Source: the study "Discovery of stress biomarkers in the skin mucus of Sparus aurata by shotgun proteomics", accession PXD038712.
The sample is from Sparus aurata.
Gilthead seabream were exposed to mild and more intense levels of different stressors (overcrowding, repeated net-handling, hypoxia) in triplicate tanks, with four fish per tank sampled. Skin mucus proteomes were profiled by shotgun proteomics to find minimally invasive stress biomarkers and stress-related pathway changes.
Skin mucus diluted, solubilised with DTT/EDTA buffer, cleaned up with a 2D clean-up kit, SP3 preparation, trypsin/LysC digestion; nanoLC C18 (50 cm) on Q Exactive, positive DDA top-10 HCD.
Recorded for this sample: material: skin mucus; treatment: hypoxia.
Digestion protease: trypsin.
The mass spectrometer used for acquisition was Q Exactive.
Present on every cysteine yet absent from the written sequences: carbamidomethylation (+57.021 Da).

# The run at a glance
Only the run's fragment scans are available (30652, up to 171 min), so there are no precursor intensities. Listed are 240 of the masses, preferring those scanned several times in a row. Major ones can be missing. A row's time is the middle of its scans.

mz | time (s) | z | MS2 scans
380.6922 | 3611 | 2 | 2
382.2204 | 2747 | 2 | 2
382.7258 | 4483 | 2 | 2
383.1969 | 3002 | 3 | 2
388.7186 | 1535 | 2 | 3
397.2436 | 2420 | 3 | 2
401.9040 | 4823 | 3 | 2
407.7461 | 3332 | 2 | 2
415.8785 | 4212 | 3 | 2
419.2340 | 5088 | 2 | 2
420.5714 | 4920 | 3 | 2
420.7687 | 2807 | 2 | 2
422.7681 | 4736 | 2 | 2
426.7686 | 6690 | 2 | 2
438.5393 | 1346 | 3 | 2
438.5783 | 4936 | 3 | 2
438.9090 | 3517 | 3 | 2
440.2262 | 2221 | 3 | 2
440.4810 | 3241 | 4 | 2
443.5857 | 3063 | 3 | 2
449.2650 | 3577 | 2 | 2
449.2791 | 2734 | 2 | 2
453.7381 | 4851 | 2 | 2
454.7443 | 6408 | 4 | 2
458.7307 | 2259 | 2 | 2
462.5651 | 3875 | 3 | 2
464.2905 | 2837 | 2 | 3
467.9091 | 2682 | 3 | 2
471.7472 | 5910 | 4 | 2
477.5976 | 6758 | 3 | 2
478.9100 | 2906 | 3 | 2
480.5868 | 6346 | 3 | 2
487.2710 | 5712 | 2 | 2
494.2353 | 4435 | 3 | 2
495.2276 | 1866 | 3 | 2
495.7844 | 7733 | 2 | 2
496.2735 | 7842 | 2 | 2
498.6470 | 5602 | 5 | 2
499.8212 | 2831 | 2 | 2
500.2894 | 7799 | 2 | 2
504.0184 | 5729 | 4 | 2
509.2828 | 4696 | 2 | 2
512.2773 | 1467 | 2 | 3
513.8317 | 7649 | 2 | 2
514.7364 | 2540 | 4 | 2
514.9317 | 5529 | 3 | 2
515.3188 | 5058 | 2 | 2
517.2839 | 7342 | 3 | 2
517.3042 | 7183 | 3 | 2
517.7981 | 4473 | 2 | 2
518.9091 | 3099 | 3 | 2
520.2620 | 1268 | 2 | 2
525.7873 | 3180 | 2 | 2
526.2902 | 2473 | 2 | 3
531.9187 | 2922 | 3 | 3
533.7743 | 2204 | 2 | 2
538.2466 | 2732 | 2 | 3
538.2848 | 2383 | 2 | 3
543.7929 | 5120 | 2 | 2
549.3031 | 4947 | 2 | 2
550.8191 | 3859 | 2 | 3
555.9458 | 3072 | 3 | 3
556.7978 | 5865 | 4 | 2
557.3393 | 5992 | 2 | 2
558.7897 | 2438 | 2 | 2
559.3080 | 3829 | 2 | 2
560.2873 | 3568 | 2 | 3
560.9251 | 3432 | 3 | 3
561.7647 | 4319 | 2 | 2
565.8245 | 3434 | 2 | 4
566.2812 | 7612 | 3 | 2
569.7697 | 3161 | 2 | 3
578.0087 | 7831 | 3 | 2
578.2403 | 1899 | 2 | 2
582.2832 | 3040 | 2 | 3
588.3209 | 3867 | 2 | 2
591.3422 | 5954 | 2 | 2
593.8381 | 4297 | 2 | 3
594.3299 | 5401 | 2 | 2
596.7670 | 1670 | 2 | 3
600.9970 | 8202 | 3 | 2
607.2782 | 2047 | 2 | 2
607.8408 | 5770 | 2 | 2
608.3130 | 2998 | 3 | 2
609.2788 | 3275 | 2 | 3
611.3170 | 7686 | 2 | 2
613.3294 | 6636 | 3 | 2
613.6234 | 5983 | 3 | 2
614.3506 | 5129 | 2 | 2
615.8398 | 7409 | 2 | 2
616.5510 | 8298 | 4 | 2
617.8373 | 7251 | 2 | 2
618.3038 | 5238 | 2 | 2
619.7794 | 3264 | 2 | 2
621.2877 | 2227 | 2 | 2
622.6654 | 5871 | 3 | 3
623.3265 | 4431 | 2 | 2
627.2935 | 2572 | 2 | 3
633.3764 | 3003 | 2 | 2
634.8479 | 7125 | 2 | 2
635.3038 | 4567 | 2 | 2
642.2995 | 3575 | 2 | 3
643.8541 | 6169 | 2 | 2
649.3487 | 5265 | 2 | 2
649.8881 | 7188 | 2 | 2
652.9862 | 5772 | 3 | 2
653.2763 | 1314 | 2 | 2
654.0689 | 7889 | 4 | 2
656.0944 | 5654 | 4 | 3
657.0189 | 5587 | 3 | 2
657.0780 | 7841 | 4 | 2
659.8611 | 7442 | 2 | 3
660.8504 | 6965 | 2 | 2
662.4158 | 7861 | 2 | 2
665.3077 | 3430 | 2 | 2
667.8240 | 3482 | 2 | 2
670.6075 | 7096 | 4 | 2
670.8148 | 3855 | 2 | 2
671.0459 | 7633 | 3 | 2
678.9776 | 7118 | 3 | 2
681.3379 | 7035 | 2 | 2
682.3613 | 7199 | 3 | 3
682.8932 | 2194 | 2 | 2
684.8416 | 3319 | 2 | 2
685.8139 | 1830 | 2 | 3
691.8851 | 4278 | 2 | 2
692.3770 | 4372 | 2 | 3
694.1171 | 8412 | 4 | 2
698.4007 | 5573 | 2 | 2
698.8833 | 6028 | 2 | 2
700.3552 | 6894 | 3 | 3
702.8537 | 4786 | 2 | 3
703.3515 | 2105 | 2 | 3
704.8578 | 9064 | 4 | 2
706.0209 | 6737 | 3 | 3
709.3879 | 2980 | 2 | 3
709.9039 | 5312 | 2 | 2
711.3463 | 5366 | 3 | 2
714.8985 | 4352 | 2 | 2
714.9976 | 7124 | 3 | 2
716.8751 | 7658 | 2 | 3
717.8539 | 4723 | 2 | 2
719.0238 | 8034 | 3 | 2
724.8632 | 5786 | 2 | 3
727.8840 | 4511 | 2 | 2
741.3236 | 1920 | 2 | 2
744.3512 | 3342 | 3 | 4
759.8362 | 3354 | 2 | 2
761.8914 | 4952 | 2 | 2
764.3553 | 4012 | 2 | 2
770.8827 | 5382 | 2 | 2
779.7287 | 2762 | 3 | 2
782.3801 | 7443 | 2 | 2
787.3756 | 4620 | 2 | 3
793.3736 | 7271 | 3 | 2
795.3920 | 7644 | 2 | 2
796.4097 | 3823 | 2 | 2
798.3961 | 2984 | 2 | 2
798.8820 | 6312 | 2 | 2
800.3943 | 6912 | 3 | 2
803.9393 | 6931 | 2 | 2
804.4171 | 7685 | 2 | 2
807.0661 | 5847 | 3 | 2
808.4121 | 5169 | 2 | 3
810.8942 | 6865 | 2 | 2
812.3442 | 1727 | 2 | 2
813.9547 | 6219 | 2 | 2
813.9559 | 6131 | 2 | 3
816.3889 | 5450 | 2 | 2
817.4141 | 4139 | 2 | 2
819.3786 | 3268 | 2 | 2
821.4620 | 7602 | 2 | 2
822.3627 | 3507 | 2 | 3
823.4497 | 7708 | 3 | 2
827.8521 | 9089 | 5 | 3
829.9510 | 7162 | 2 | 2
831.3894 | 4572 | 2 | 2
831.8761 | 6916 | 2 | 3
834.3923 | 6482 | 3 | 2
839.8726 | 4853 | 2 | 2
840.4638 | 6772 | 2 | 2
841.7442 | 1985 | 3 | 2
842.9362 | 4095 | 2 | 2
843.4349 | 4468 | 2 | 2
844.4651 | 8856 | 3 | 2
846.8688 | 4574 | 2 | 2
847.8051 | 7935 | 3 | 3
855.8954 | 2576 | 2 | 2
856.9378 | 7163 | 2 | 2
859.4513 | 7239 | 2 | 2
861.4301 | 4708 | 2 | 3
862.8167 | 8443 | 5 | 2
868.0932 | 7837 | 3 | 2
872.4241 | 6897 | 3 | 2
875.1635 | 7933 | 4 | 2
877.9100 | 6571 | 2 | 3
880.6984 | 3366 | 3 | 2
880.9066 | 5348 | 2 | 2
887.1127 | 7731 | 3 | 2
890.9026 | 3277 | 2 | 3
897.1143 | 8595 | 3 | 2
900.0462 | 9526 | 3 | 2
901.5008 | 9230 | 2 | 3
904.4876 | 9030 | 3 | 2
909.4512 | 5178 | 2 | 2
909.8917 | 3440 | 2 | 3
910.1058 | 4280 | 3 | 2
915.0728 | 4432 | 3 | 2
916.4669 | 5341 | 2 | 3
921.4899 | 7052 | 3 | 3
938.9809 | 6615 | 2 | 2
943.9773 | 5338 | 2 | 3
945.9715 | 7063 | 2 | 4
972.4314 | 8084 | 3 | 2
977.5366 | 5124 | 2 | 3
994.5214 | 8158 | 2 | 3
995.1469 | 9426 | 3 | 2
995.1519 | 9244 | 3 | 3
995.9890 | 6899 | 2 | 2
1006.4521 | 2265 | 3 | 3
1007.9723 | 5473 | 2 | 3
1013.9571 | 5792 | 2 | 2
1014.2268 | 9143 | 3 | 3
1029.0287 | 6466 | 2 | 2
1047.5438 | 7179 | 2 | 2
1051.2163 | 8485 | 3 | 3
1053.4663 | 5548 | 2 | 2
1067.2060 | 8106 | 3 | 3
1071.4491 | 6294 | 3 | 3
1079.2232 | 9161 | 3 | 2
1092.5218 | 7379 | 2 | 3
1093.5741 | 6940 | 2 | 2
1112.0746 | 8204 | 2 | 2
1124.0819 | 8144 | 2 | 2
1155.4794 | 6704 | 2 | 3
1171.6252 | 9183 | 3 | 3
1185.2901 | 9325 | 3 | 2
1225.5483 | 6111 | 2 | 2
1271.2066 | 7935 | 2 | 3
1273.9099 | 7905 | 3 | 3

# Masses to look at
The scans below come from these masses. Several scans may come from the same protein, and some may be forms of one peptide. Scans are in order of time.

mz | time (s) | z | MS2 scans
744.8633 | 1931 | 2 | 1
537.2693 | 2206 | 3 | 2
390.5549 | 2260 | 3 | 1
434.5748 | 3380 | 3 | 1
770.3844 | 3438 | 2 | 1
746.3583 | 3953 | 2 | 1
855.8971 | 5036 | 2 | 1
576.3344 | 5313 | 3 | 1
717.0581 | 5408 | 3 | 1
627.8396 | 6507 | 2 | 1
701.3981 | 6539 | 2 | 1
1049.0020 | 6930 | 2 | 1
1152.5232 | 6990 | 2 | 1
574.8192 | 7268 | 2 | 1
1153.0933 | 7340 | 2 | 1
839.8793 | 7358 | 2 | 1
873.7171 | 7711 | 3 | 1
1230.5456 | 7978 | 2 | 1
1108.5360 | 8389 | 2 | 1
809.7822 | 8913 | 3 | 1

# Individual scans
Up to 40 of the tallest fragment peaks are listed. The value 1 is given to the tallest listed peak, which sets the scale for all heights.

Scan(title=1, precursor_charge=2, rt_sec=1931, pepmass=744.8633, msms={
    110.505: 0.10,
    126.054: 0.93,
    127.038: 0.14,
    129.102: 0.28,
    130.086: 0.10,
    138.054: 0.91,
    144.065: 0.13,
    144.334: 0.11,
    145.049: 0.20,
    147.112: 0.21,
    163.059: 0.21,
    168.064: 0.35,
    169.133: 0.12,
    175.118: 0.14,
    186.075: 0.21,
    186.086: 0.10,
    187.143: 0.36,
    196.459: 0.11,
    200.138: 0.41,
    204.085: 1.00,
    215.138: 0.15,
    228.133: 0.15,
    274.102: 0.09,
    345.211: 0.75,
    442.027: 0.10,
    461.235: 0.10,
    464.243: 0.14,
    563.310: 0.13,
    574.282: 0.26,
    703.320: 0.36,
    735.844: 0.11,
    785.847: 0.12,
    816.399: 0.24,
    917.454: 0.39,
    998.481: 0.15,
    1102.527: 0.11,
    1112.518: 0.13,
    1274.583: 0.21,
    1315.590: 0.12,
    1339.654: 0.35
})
Suggested sequence: LTGDGQTIEGGDPTK
Est. probability: 99%
Source protein: WD repeat-containing protein 37 (WDR37, A0A671Z189)
Annotation:
- 345.211: y(3)
- 917.454: y(9)
- 703.320: y(7)
- 187.143: a(2)
- 129.102: y(1)-H2O
- 574.282: y(6)
- 816.399: y(8)
- 147.112: y(1)
- 1274.583: y(13)
- 215.138: b(2)
- 735.844: p-H2O 2+
- 1102.527: y(11)
- 130.086: y(1)-NH3
- 274.102: int. TGD

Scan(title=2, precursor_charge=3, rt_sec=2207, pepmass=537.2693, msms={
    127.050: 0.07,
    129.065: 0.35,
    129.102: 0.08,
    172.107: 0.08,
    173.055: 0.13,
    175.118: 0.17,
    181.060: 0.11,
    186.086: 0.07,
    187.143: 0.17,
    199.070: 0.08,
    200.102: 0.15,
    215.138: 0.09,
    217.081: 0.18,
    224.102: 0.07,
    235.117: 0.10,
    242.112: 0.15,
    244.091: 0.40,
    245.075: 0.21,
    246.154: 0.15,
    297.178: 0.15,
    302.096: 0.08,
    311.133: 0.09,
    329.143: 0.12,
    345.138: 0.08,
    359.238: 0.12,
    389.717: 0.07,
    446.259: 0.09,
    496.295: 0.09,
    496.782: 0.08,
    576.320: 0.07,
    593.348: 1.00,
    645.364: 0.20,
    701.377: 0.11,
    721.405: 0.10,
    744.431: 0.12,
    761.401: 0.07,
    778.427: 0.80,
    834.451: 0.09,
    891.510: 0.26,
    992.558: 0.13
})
Suggested sequence: AGDESGTTLGQPHLAR
Est. probability: 99%
Source protein: protein-synthesizing GTPase (EIF2S3B, A0A671XBB7)
Annotation:
- 593.348: y(5)
- 778.427: y(7)
- 244.091: b(3)
- 129.065: b(2)
- 891.510: y(8)
- 245.075: int. DE
- 217.081: int. ES
- 187.143: int. TL-CO
- 175.118: y(1)
- 297.178: y(5) 2+
- 246.154: y(2)
- 173.055: int. GD
- 992.558: y(9)
- 359.238: y(3)
- 235.117: int. PH
- 721.405: y(6)
- 496.295: y(4)
- 215.138: int. TL
- 446.259: y(8) 2+
- 496.782: y(9) 2+
- 302.096: int. GDE
- 199.070: int. ES-H2O
- 761.401: y(7)-NH3
- 576.320: y(5)-NH3
- 389.717: y(7) 2+
- 186.086: int. GQ

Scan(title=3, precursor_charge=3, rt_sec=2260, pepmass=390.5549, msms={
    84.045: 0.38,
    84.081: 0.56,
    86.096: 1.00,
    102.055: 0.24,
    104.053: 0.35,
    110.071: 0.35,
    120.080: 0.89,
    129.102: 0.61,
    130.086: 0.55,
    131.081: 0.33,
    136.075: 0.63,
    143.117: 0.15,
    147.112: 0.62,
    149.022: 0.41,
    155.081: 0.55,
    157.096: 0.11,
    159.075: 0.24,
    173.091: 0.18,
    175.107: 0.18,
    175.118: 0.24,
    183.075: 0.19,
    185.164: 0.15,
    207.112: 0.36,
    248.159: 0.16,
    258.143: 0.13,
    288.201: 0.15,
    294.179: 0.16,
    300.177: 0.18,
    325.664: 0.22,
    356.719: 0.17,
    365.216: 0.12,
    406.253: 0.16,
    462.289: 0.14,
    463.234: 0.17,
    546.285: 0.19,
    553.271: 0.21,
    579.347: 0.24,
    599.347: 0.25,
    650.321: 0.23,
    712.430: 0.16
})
Suggested sequence: EASAVLHTITK
Est. probability: 99%
Source protein: Ribosomal protein S6 kinase (RPS6KA1, A0A671VA79)
Annotation:
- 86.096: immonium L/I
- 147.112: y(1)
- 129.102: y(1)-H2O
- 84.081: immonium K-NH3
- 130.086: y(1)-NH3
- 84.045: immonium E-H2O
- 110.071: immonium H
- 599.347: y(5)
- 102.055: a(1)
- 183.075: b(2)-H2O
- 300.177: y(5) 2+
- 173.091: a(2)
- 356.719: y(6) 2+
- 406.253: y(7) 2+
- 712.430: y(6)
- 248.159: y(2)
- 462.289: y(4)
- 258.143: int. SAV

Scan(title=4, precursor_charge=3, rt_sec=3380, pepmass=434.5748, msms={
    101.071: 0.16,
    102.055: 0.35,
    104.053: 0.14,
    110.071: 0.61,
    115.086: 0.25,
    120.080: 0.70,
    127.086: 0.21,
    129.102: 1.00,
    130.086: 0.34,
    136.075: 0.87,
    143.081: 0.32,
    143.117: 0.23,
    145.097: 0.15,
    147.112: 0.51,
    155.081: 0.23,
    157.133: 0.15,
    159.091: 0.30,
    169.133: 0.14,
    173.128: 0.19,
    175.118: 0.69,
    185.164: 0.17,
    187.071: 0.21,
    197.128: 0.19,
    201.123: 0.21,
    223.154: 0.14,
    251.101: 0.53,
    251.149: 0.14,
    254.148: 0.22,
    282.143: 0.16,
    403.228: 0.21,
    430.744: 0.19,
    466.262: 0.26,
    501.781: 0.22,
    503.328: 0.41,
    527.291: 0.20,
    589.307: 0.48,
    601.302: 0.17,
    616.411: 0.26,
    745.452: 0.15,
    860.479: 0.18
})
Suggested sequence: EGIAADELSLKR
Est. probability: 99%
Source protein: Leucine rich pentatricopeptide repeat containing (LRPPRC, A0A671YBL8)
Annotation:
- 175.118: y(1)
- 503.328: y(4)
- 102.055: a(1)
- 616.411: y(5)
- 466.262: y(8) 2+
- 501.781: y(9) 2+
- 187.071: b(2)
- 430.744: y(7) 2+
- 860.479: y(7)
- 282.143: b(3)-H2O
- 745.452: y(6)

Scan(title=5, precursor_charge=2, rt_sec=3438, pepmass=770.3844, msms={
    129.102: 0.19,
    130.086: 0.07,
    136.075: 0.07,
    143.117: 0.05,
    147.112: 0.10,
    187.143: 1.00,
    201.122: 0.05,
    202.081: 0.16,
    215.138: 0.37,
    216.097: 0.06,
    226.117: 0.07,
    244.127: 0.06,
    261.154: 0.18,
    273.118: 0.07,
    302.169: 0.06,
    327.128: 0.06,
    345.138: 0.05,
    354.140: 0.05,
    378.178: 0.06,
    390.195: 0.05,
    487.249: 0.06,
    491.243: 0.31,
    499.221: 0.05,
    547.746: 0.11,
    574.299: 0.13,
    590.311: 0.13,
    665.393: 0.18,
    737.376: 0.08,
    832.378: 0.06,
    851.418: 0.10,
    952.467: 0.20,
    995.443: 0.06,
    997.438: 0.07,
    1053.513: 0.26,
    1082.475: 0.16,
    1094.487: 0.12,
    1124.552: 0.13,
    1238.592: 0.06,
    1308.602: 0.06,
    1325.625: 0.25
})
Suggested sequence: TLSNATTNFVTENK
Est. probability: 99%
Source protein: Family with sequence similarity 49 member A (CYRIA, A0A671VKU8)
Annotation:
- 187.143: a(2)
- 215.138: b(2)
- 491.243: y(4)
- 1053.513: y(9)
- 1325.625: y(12)
- 952.467: y(8)
- 129.102: y(1)-H2O
- 261.154: y(2)
- 202.081: int. SN
- 590.311: y(5)
- 1124.552: y(10)
- 147.112: y(1)
- 851.418: y(7)
- 737.376: y(6)
- 273.118: int. SNA
- 130.086: y(1)-NH3
- 1238.592: y(11)
- 487.249: b(5)
- 244.127: y(2)-NH3
- 302.169: b(3)
- 327.128: int. TEN-H2O
- 216.097: int. TN
- 1308.602: y(12)-NH3
- 345.138: int. TEN
- 201.122: int. LS
- 390.195: y(3)

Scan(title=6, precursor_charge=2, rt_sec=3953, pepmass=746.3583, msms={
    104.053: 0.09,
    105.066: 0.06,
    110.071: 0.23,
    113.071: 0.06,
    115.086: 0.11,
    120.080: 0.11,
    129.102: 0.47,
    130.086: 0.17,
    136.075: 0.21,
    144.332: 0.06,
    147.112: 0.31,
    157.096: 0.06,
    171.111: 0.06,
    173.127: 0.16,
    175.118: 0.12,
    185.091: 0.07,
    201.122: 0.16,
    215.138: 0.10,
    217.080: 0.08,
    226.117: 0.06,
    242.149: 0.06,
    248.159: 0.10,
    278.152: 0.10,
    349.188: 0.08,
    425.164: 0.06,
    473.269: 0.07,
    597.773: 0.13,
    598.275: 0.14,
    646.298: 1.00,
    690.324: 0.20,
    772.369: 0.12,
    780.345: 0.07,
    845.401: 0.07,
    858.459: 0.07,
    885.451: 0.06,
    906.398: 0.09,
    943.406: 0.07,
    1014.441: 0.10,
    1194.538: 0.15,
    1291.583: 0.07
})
Suggested sequence: VTPPDDNQLYAMK
Est. probability: 90%
Source protein: Ribosomal protein S6 kinase (RPS6KA1, A0A671VA79)
Annotation:
- 646.298: y(11) 2+
- 129.102: y(1)-H2O
- 147.112: y(1)
- 136.075: immonium Y
- 130.086: y(1)-NH3
- 201.122: b(2)
- 173.127: a(2)
- 1194.538: y(10)
- 598.275: y(10) 2+ 13C
- 597.773: y(10) 2+
- 278.152: y(2)
- 104.053: immonium M
- 349.188: y(3)
- 1291.583: y(11)
- 425.164: int. PPDD
- 242.149: int. QL

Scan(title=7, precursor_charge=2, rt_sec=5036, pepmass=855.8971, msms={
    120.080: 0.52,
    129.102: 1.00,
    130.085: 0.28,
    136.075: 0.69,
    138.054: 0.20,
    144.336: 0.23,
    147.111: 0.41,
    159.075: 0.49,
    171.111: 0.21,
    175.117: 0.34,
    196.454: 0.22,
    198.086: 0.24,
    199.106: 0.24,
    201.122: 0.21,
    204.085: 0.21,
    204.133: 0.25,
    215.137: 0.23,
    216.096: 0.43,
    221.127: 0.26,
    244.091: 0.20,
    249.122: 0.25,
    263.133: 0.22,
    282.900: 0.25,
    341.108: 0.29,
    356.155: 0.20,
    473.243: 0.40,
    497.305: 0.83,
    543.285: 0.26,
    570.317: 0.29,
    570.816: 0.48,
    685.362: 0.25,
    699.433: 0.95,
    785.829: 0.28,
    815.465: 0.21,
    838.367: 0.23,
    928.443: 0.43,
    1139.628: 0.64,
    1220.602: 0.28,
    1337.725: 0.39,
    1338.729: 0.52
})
Suggested sequence: QDNMEAFYNTPPVGK
Est. probability: 90%
Source protein: Phosphorylase b kinase regulatory subunit (PHKB, A0A671TP95)
Annotation:
- 129.102: y(1)-H2O
- 497.305: y(5)
- 136.075: immonium Y
- 120.080: immonium F
- 216.096: a(2)
- 147.111: y(1)
- 341.108: b(3)-NH3
- 130.085: y(1)-NH3
- 204.133: y(2)
- 244.091: b(2)

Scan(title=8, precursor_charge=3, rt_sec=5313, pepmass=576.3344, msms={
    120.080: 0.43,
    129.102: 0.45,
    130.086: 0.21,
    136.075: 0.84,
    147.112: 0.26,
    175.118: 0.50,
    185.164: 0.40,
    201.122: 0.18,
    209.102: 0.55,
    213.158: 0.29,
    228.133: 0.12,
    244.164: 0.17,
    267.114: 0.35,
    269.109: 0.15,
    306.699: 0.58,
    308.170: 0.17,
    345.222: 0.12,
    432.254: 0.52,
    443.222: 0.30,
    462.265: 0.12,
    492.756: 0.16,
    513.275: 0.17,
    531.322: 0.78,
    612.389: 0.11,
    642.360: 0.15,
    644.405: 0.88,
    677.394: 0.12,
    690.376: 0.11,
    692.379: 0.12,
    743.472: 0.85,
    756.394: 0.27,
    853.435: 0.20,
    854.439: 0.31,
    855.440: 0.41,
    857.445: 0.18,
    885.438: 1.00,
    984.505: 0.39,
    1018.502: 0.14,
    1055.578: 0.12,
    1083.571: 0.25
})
Suggested sequence: TSRPSLNEVVIVSAVR
Est. probability: 99%
Source protein: acetyl-CoA C-acetyltransferase (ACAT1, A0A671W2S9)
Annotation:
- 885.438: b(8)
- 644.405: y(6)
- 743.472: y(7)
- 531.322: y(5)
- 432.254: y(4)
- 175.118: y(1)
- 185.164: int. VI-CO
- 984.505: b(9)
- 443.222: b(8) 2+
- 213.158: int. VI
- 756.394: b(7)
- 1083.571: b(10)
- 201.122: int. SL
- 857.445: a(8)
- 492.756: b(9) 2+
- 642.360: b(6)
- 345.222: y(3)
- 1055.578: a(10)
- 228.133: int. LN

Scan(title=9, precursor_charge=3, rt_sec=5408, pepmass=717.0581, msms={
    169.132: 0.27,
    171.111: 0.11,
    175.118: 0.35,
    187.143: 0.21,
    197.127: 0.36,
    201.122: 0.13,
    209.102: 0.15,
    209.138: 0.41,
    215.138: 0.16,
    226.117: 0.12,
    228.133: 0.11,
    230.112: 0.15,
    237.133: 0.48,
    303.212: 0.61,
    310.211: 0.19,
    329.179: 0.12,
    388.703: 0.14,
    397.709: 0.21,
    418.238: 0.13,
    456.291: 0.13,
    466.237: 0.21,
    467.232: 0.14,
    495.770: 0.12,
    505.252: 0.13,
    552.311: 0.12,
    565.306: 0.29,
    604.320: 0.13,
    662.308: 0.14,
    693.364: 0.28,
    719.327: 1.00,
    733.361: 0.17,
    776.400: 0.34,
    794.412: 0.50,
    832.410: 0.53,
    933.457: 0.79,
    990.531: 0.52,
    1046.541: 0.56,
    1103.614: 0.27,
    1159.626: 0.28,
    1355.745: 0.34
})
Suggested sequence: HVTQVQTPVLLTLGEDDKR
Est. probability: 99%
Source protein: Acylamino-acid-releasing enzyme (apeh, A0A671UZN5)
Annotation:
- 719.327: y(6)
- 933.457: y(8)
- 303.212: y(2)
- 1046.541: y(9)
- 832.410: y(7)
- 990.531: b(9)
- 794.412: b(7)
- 237.133: b(2)
- 209.138: a(2)
- 197.127: int. PV
- 175.118: y(1)
- 776.400: b(7)-H2O
- 1355.745: y(12)
- 565.306: b(5)
- 1159.626: y(10)
- 693.364: b(6)
- 169.132: int. PV-CO
- 1103.614: b(10)
- 397.709: b(7) 2+
- 187.143: int. LT-CO
- 466.237: b(4)
- 310.211: int. PVL
- 215.138: int. LT
- 230.112: int. TQ
- 662.308: y(5)
- 388.703: b(7)-H2O 2+
- 467.232: y(8) 2+
- 201.122: int. VT
- 418.238: y(3)
- 329.179: int. VTQ
- 552.311: b(10) 2+
- 495.770: b(9) 2+
- 171.111: int. LG
- 228.133: int. QV

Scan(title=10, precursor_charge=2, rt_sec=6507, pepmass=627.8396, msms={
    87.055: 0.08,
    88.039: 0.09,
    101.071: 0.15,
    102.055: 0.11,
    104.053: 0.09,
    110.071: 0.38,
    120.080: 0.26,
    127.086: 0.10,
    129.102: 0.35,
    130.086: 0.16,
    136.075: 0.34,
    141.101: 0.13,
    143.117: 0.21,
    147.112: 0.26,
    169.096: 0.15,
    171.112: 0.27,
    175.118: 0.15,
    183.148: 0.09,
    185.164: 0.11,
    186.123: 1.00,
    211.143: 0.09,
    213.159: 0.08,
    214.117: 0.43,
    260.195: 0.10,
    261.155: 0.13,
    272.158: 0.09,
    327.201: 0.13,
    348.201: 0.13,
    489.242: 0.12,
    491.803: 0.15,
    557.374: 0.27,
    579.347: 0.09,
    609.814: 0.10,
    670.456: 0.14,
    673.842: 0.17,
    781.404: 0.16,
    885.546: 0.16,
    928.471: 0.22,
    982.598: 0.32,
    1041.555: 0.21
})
Suggested sequence: NVLFSDGYVLK
Est. probability: 99%
Source protein: Ribosomal protein S6 kinase (RPS6KA1, A0A671VA79)
Annotation:
- 186.123: a(2)
- 214.117: b(2)
- 129.102: y(1)-H2O
- 136.075: immonium Y
- 120.080: immonium F
- 147.112: y(1)
- 928.471: y(8)
- 1041.555: y(9)
- 130.086: y(1)-NH3
- 781.404: y(7)
- 327.201: b(3)
- 185.164: int. VL-CO
- 260.195: y(2)
- 579.347: y(5)
- 88.039: immonium D
- 213.159: int. VL
- 87.055: a(1)

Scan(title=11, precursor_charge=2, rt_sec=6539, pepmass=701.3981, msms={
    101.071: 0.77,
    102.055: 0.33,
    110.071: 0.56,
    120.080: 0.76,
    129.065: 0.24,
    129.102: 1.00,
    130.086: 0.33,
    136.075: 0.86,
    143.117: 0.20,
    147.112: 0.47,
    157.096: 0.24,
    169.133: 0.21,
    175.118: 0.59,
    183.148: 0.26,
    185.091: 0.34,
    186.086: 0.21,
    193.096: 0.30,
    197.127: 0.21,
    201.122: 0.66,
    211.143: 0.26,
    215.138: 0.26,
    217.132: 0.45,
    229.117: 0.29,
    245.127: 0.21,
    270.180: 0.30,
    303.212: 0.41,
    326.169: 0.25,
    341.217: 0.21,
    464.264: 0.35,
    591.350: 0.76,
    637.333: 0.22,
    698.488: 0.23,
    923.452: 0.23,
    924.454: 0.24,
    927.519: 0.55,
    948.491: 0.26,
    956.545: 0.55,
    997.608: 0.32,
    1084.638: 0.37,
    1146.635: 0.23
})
Suggested sequence: GYPSGNQALLLLR
Est. probability: 90%
Source protein: Leucine rich pentatricopeptide repeat containing (LRPPRC, A0A671YBL8)
Annotation:
- 136.075: immonium Y
- 101.071: immonium Q
- 591.350: y(11) 2+
- 175.118: y(1)
- 1084.638: y(10)
- 997.608: y(9)
- 193.096: a(2)
- 698.488: y(6)

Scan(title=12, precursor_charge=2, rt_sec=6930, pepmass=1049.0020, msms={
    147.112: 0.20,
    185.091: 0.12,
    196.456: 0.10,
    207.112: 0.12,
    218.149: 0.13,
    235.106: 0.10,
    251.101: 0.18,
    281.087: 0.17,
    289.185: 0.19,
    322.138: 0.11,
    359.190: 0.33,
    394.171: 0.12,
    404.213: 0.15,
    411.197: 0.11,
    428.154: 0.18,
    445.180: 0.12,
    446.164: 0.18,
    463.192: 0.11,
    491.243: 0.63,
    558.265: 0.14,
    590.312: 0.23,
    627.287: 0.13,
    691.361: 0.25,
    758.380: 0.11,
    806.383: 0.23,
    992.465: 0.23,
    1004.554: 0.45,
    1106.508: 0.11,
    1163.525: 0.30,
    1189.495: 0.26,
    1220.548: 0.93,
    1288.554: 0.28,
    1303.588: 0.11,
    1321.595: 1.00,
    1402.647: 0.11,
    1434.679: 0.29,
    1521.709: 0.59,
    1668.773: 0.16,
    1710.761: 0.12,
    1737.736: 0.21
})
Suggested sequence: IGNGSFSLTGGNWDTVSDAAK
Est. probability: 99%
Source protein: Ribosomal protein S6 kinase (RPS6KA1, A0A671VA79)
Annotation:
- 1321.595: y(13)
- 1220.548: y(12)
- 491.243: y(5)
- 1521.709: y(15)
- 359.190: int. SLTG
- 1163.525: y(11)
- 1434.679: y(14)
- 691.361: y(7)
- 806.383: y(8)
- 992.465: y(9)
- 590.312: y(6)
- 147.112: y(1)
- 289.185: y(3)
- 1668.773: y(16)
- 404.213: y(4)
- 558.265: b(6)-H2O
- 218.149: y(2)
- 207.112: int. SF-CO
- 1106.508: y(10)
- 411.197: b(5)-H2O
- 758.380: b(8)-H2O
- 322.138: int. SFS
- 1303.588: y(13)-H2O
- 235.106: int. SF

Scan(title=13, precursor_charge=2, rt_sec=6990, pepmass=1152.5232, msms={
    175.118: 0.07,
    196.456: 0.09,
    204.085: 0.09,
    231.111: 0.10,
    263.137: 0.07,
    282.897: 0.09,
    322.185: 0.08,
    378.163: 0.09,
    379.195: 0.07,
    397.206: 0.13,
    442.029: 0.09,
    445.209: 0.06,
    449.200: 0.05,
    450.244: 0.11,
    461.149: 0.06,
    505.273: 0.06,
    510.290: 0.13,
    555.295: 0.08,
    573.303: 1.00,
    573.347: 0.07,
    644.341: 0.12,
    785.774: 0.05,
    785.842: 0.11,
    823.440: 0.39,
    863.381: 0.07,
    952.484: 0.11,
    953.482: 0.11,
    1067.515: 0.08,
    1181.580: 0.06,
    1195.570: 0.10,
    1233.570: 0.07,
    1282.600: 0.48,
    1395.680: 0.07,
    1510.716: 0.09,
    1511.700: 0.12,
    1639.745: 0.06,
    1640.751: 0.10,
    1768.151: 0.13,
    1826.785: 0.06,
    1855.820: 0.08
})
Suggested sequence: FTEASEEDISQDEPYLQFR
Est. probability: 99%
Source protein: FERM domain-containing protein 8 (FRMD8, A0A671U5U7)
Annotation:
- 1282.600: y(10)
- 823.440: y(6)
- 450.244: y(3)
- 953.482: y(7) 13C
- 952.484: y(7)
- 1195.570: y(9)
- 1640.751: y(13) 13C
- 231.111: b(2)-H2O
- 1510.716: y(12)
- 378.163: b(3)
- 1067.515: y(8)
- 1855.820: y(15)
- 322.185: y(2)
- 175.118: y(1)
- 1395.680: y(11)
- 461.149: int. SEED
- 1639.745: y(13)
- 449.200: b(4)

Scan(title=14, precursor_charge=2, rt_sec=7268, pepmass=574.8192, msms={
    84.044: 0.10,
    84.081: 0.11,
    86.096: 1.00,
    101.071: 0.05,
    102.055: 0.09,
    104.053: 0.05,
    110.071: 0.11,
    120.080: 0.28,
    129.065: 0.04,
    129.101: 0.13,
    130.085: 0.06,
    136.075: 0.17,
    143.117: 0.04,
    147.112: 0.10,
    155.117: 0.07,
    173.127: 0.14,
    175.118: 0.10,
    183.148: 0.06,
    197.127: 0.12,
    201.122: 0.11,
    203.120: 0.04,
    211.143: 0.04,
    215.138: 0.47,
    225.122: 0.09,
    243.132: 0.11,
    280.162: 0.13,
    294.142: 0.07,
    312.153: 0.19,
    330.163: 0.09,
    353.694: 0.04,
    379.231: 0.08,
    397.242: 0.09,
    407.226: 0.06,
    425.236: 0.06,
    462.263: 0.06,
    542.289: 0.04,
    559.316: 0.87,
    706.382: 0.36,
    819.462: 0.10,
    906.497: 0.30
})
Suggested sequence: ELSLFPSLSR
Est. probability: 99%
Source protein: Acylamino-acid-releasing enzyme (apeh, A0A671UZN5)
Annotation:
- 86.096: immonium L/I
- 559.316: y(5)
- 215.138: a(2)
- 706.382: y(6)
- 906.497: y(8)
- 120.080: immonium F
- 312.153: b(3)-H2O
- 173.127: int. LS-CO
- 280.162: y(5) 2+
- 201.122: int. LS
- 243.132: b(2)
- 84.044: immonium E-H2O
- 819.462: y(7)
- 175.118: y(1)
- 102.055: a(1)
- 330.163: b(3)
- 225.122: b(2)-H2O
- 425.236: b(4)-H2O
- 462.263: y(4)
- 542.289: y(5)-NH3
- 353.694: y(6) 2+

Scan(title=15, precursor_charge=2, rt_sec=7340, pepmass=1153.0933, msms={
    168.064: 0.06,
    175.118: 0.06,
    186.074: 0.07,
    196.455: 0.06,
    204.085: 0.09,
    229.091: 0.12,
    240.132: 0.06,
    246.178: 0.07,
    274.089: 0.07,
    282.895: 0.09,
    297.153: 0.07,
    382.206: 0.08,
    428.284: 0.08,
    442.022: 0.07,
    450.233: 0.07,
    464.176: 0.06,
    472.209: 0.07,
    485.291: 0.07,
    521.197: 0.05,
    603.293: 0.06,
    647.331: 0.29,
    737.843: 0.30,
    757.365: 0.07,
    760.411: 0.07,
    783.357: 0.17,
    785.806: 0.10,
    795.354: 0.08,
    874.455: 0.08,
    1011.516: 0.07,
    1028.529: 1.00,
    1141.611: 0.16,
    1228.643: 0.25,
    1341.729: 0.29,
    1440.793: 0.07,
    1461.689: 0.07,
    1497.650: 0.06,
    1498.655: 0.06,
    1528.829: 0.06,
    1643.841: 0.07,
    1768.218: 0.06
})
Suggested sequence: GSLGYGQDSVLSLPGNIGTQDVK
Est. probability: 90%
Source protein: Acylamino-acid-releasing enzyme (apeh, A0A671UZN5)
Annotation:
- 1028.529: y(10)
- 1341.729: y(13)
- 647.331: y(6)
- 1228.643: y(12)
- 1141.611: y(11)
- 382.206: int. LPGN
- 874.455: y(8)
- 1440.793: y(14)
- 246.178: y(2)
- 297.153: b(4)-H2O
- 760.411: y(7)
- 240.132: b(3)-H2O
- 464.176: int. YGQD

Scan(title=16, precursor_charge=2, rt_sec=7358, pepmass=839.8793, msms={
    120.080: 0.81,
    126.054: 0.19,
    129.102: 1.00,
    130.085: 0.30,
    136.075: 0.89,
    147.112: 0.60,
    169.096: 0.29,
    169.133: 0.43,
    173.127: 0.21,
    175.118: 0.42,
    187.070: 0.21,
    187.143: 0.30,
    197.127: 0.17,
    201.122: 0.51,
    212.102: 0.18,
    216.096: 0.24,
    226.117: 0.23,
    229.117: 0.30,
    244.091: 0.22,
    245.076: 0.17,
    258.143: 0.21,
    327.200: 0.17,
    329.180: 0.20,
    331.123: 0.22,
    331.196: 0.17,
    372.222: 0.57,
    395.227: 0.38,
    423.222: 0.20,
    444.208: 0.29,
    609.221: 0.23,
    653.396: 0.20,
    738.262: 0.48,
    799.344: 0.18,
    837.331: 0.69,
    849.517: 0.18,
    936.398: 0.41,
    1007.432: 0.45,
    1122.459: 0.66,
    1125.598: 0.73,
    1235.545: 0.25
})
Suggested sequence: DLSGALDAVVECCNR
Est. probability: 99%
Source protein: Leucine rich pentatricopeptide repeat containing (LRPPRC, A0A671YBL8)
Annotation:
- 837.331: y(6)
- 1122.459: y(9)
- 201.122: a(2)
- 738.262: y(5)
- 1007.432: y(8)
- 175.118: y(1)
- 936.398: y(7)
- 229.117: b(2)
- 444.208: b(5)
- 1235.545: y(10)
- 216.096: int. SGA
- 609.221: y(4)
- 258.143: int. LSG
- 329.180: int. LSGA

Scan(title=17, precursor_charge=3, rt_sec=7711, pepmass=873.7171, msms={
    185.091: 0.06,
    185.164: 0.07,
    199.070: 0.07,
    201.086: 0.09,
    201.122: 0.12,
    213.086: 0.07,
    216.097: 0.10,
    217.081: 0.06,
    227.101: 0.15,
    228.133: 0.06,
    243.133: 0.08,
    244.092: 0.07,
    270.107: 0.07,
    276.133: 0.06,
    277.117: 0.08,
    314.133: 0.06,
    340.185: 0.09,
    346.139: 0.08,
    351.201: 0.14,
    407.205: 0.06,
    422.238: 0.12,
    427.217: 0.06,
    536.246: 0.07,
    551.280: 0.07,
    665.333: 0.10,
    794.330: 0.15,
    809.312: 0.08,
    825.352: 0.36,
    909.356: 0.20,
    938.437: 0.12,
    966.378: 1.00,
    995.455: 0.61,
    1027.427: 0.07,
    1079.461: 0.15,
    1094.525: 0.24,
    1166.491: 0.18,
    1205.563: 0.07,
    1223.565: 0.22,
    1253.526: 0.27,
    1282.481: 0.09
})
Suggested sequence: AESFFQTESPELSSIGDEEETMR
Est. probability: 90%
Source protein: Acylamino-acid-releasing enzyme (apeh, A0A671UZN5)
Annotation:
- 966.378: y(8)
- 1253.526: b(11)
- 909.356: y(7)
- 1166.491: y(10)
- 794.330: y(6)
- 1079.461: y(9)
- 201.086: b(2)
- 340.185: int. PEL
- 536.246: y(4)
- 1027.427: b(9)
- 270.107: b(3)-H2O
- 427.217: int. SPEL
- 407.205: y(3)
- 314.133: int. ESP
Apparently also in the isolation window: ESFEGQMTEENIEVGICNEAGFK, charge 3, m/z 873.38; its peaks: b(2) 217.081, y(3) 351.201, y(4) 422.238, y(5) 551.280, b(7) 809.312, y(7) 825.352, y(8) 938.437, y(9) 995.455, y(10) 1094.525, y(11) 1223.565, b(11) 1282.481

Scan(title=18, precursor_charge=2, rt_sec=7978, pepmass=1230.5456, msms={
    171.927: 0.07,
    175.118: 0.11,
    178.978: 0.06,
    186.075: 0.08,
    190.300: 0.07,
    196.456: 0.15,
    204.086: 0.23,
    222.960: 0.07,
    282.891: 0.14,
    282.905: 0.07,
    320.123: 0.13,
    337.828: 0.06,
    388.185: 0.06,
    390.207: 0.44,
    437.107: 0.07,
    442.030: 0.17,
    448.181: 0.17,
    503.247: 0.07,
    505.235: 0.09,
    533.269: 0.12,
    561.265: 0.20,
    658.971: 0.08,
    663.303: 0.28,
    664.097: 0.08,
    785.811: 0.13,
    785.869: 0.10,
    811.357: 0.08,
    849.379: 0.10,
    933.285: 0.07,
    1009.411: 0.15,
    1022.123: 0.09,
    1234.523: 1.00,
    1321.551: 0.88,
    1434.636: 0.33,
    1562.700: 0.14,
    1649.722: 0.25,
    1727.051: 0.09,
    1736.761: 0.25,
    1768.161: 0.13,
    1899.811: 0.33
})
Suggested sequence: DGFAGIYSSQLSPQCWSADSQR
Est. probability: 99%
Source protein: Acylamino-acid-releasing enzyme (apeh, A0A671UZN5)
Annotation:
- 1234.523: y(10)
- 1321.551: y(11)
- 390.207: y(3)
- 1434.636: y(12)
- 1899.811: y(16)
- 663.303: y(6)
- 1736.761: y(15)
- 1649.722: y(14)
- 561.265: b(6)
- 448.181: b(5)
- 1009.411: y(8)
- 1562.700: y(13)
- 320.123: b(3)
- 533.269: a(6)
- 175.118: y(1)
- 849.379: y(7)
- 505.235: y(4)
- 811.357: b(8)

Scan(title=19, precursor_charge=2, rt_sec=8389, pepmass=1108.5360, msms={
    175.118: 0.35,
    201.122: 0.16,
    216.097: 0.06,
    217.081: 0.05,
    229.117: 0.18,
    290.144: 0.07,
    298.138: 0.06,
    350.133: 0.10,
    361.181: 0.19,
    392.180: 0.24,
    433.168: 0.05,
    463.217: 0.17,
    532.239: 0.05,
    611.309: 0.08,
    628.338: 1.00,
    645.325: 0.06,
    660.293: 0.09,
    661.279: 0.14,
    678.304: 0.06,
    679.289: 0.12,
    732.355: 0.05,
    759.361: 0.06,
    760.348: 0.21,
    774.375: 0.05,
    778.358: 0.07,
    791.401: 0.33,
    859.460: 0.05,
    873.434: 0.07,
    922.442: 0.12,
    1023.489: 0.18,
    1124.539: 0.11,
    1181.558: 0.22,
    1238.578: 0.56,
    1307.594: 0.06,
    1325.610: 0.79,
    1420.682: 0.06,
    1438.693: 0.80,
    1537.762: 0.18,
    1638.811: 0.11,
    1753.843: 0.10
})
Suggested sequence: no confident match

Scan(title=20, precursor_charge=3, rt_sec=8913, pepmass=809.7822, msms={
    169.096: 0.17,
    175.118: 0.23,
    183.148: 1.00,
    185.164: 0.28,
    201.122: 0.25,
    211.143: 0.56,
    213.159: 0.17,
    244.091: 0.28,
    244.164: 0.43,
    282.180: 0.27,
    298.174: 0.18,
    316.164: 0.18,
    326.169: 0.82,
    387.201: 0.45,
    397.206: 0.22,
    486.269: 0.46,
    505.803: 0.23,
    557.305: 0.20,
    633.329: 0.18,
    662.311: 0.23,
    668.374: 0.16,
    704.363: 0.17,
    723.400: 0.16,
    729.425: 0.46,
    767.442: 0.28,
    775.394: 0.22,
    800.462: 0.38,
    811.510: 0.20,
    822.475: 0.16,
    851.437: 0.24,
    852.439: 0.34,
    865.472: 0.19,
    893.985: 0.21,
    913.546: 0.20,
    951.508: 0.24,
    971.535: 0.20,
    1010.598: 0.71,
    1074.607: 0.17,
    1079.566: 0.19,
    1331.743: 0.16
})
Suggested sequence: IVSFADAAVAPIDFPIAPAFAVPK
Est. probability: 90%
Source protein: acetyl-CoA C-acetyltransferase (ACAT1, A0A671W2S9)
Annotation:
- 326.169: int. PID
- 1010.598: y(10)
- 486.269: int. PAFAV
- 729.425: y(7)
- 387.201: int. APAF
- 244.164: y(2)
- 800.462: y(8)
- 185.164: a(2)
- 282.180: b(3)-H2O
- 505.803: y(10) 2+
- 775.394: b(8)
- 397.206: int. APID
- 913.546: y(9)
- 316.164: int. PAF
- 213.159: b(2)
- 704.363: b(7)

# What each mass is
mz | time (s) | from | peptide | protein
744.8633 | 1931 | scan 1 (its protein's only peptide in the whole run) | LTGDGQTIEGGDPTK | WDR37 (rests on one peptide)
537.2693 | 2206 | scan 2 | AGDESGTTLGQPHLAR | EIF2S3B
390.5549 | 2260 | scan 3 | EASAVLHTITK | RPS6KA1
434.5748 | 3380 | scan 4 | EGIAADELSLKR | LRPPRC
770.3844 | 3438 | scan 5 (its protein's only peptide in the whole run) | TLSNATTNFVTENK | CYRIA (rests on one peptide)
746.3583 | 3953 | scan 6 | VTPPDDNQLYAMK | RPS6KA1
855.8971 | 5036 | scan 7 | QDNMEAFYNTPPVGK | PHKB
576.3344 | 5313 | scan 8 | TSRPSLNEVVIVSAVR | ACAT1
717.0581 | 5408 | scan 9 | HVTQVQTPVLLTLGEDDKR | apeh
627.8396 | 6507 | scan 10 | NVLFSDGYVLK | RPS6KA1
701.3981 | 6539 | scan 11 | GYPSGNQALLLLR | LRPPRC
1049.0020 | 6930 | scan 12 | IGNGSFSLTGGNWDTVSDAAK | RPS6KA1
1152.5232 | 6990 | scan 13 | FTEASEEDISQDEPYLQFR | FRMD8
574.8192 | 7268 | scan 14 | ELSLFPSLSR | apeh
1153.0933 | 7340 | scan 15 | GSLGYGQDSVLSLPGNIGTQDVK | apeh
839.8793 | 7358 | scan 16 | DLSGALDAVVECCNR | LRPPRC
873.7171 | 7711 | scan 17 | AESFFQTESPELSSIGDEEETMR | apeh
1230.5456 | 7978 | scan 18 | DGFAGIYSSQLSPQCWSADSQR | apeh
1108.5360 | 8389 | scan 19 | unknown | -
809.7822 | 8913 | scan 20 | IVSFADAAVAPIDFPIAPAFAVPK | ACAT1

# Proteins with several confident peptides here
- Scans 3, 6, 10 and 12: 4 peptides of Ribosomal protein S6 kinase (RPS6KA1, A0A671VA79). These scans cover residues 110-122, 439-449, 539-549 and 657-677 of its 763 residues.
- Scans 4, 11 and 16: 3 peptides of Leucine rich pentatricopeptide repeat containing (LRPPRC, A0A671YBL8). These scans cover residues 137-149, 871-885 and 1387-1398 of its 1439 residues.
- Scans 8 and 20: 2 peptides of acetyl-CoA C-acetyltransferase (ACAT1, A0A671W2S9). These scans cover residues 27-42 and 305-328 of its 420 residues.
- Scans 9, 14, 15, 17 and 18: 5 peptides of Acylamino-acid-releasing enzyme (apeh, A0A671UZN5). These scans cover residues 40-49, 192-214, 374-395, 559-581 and 679-697 of its 752 residues.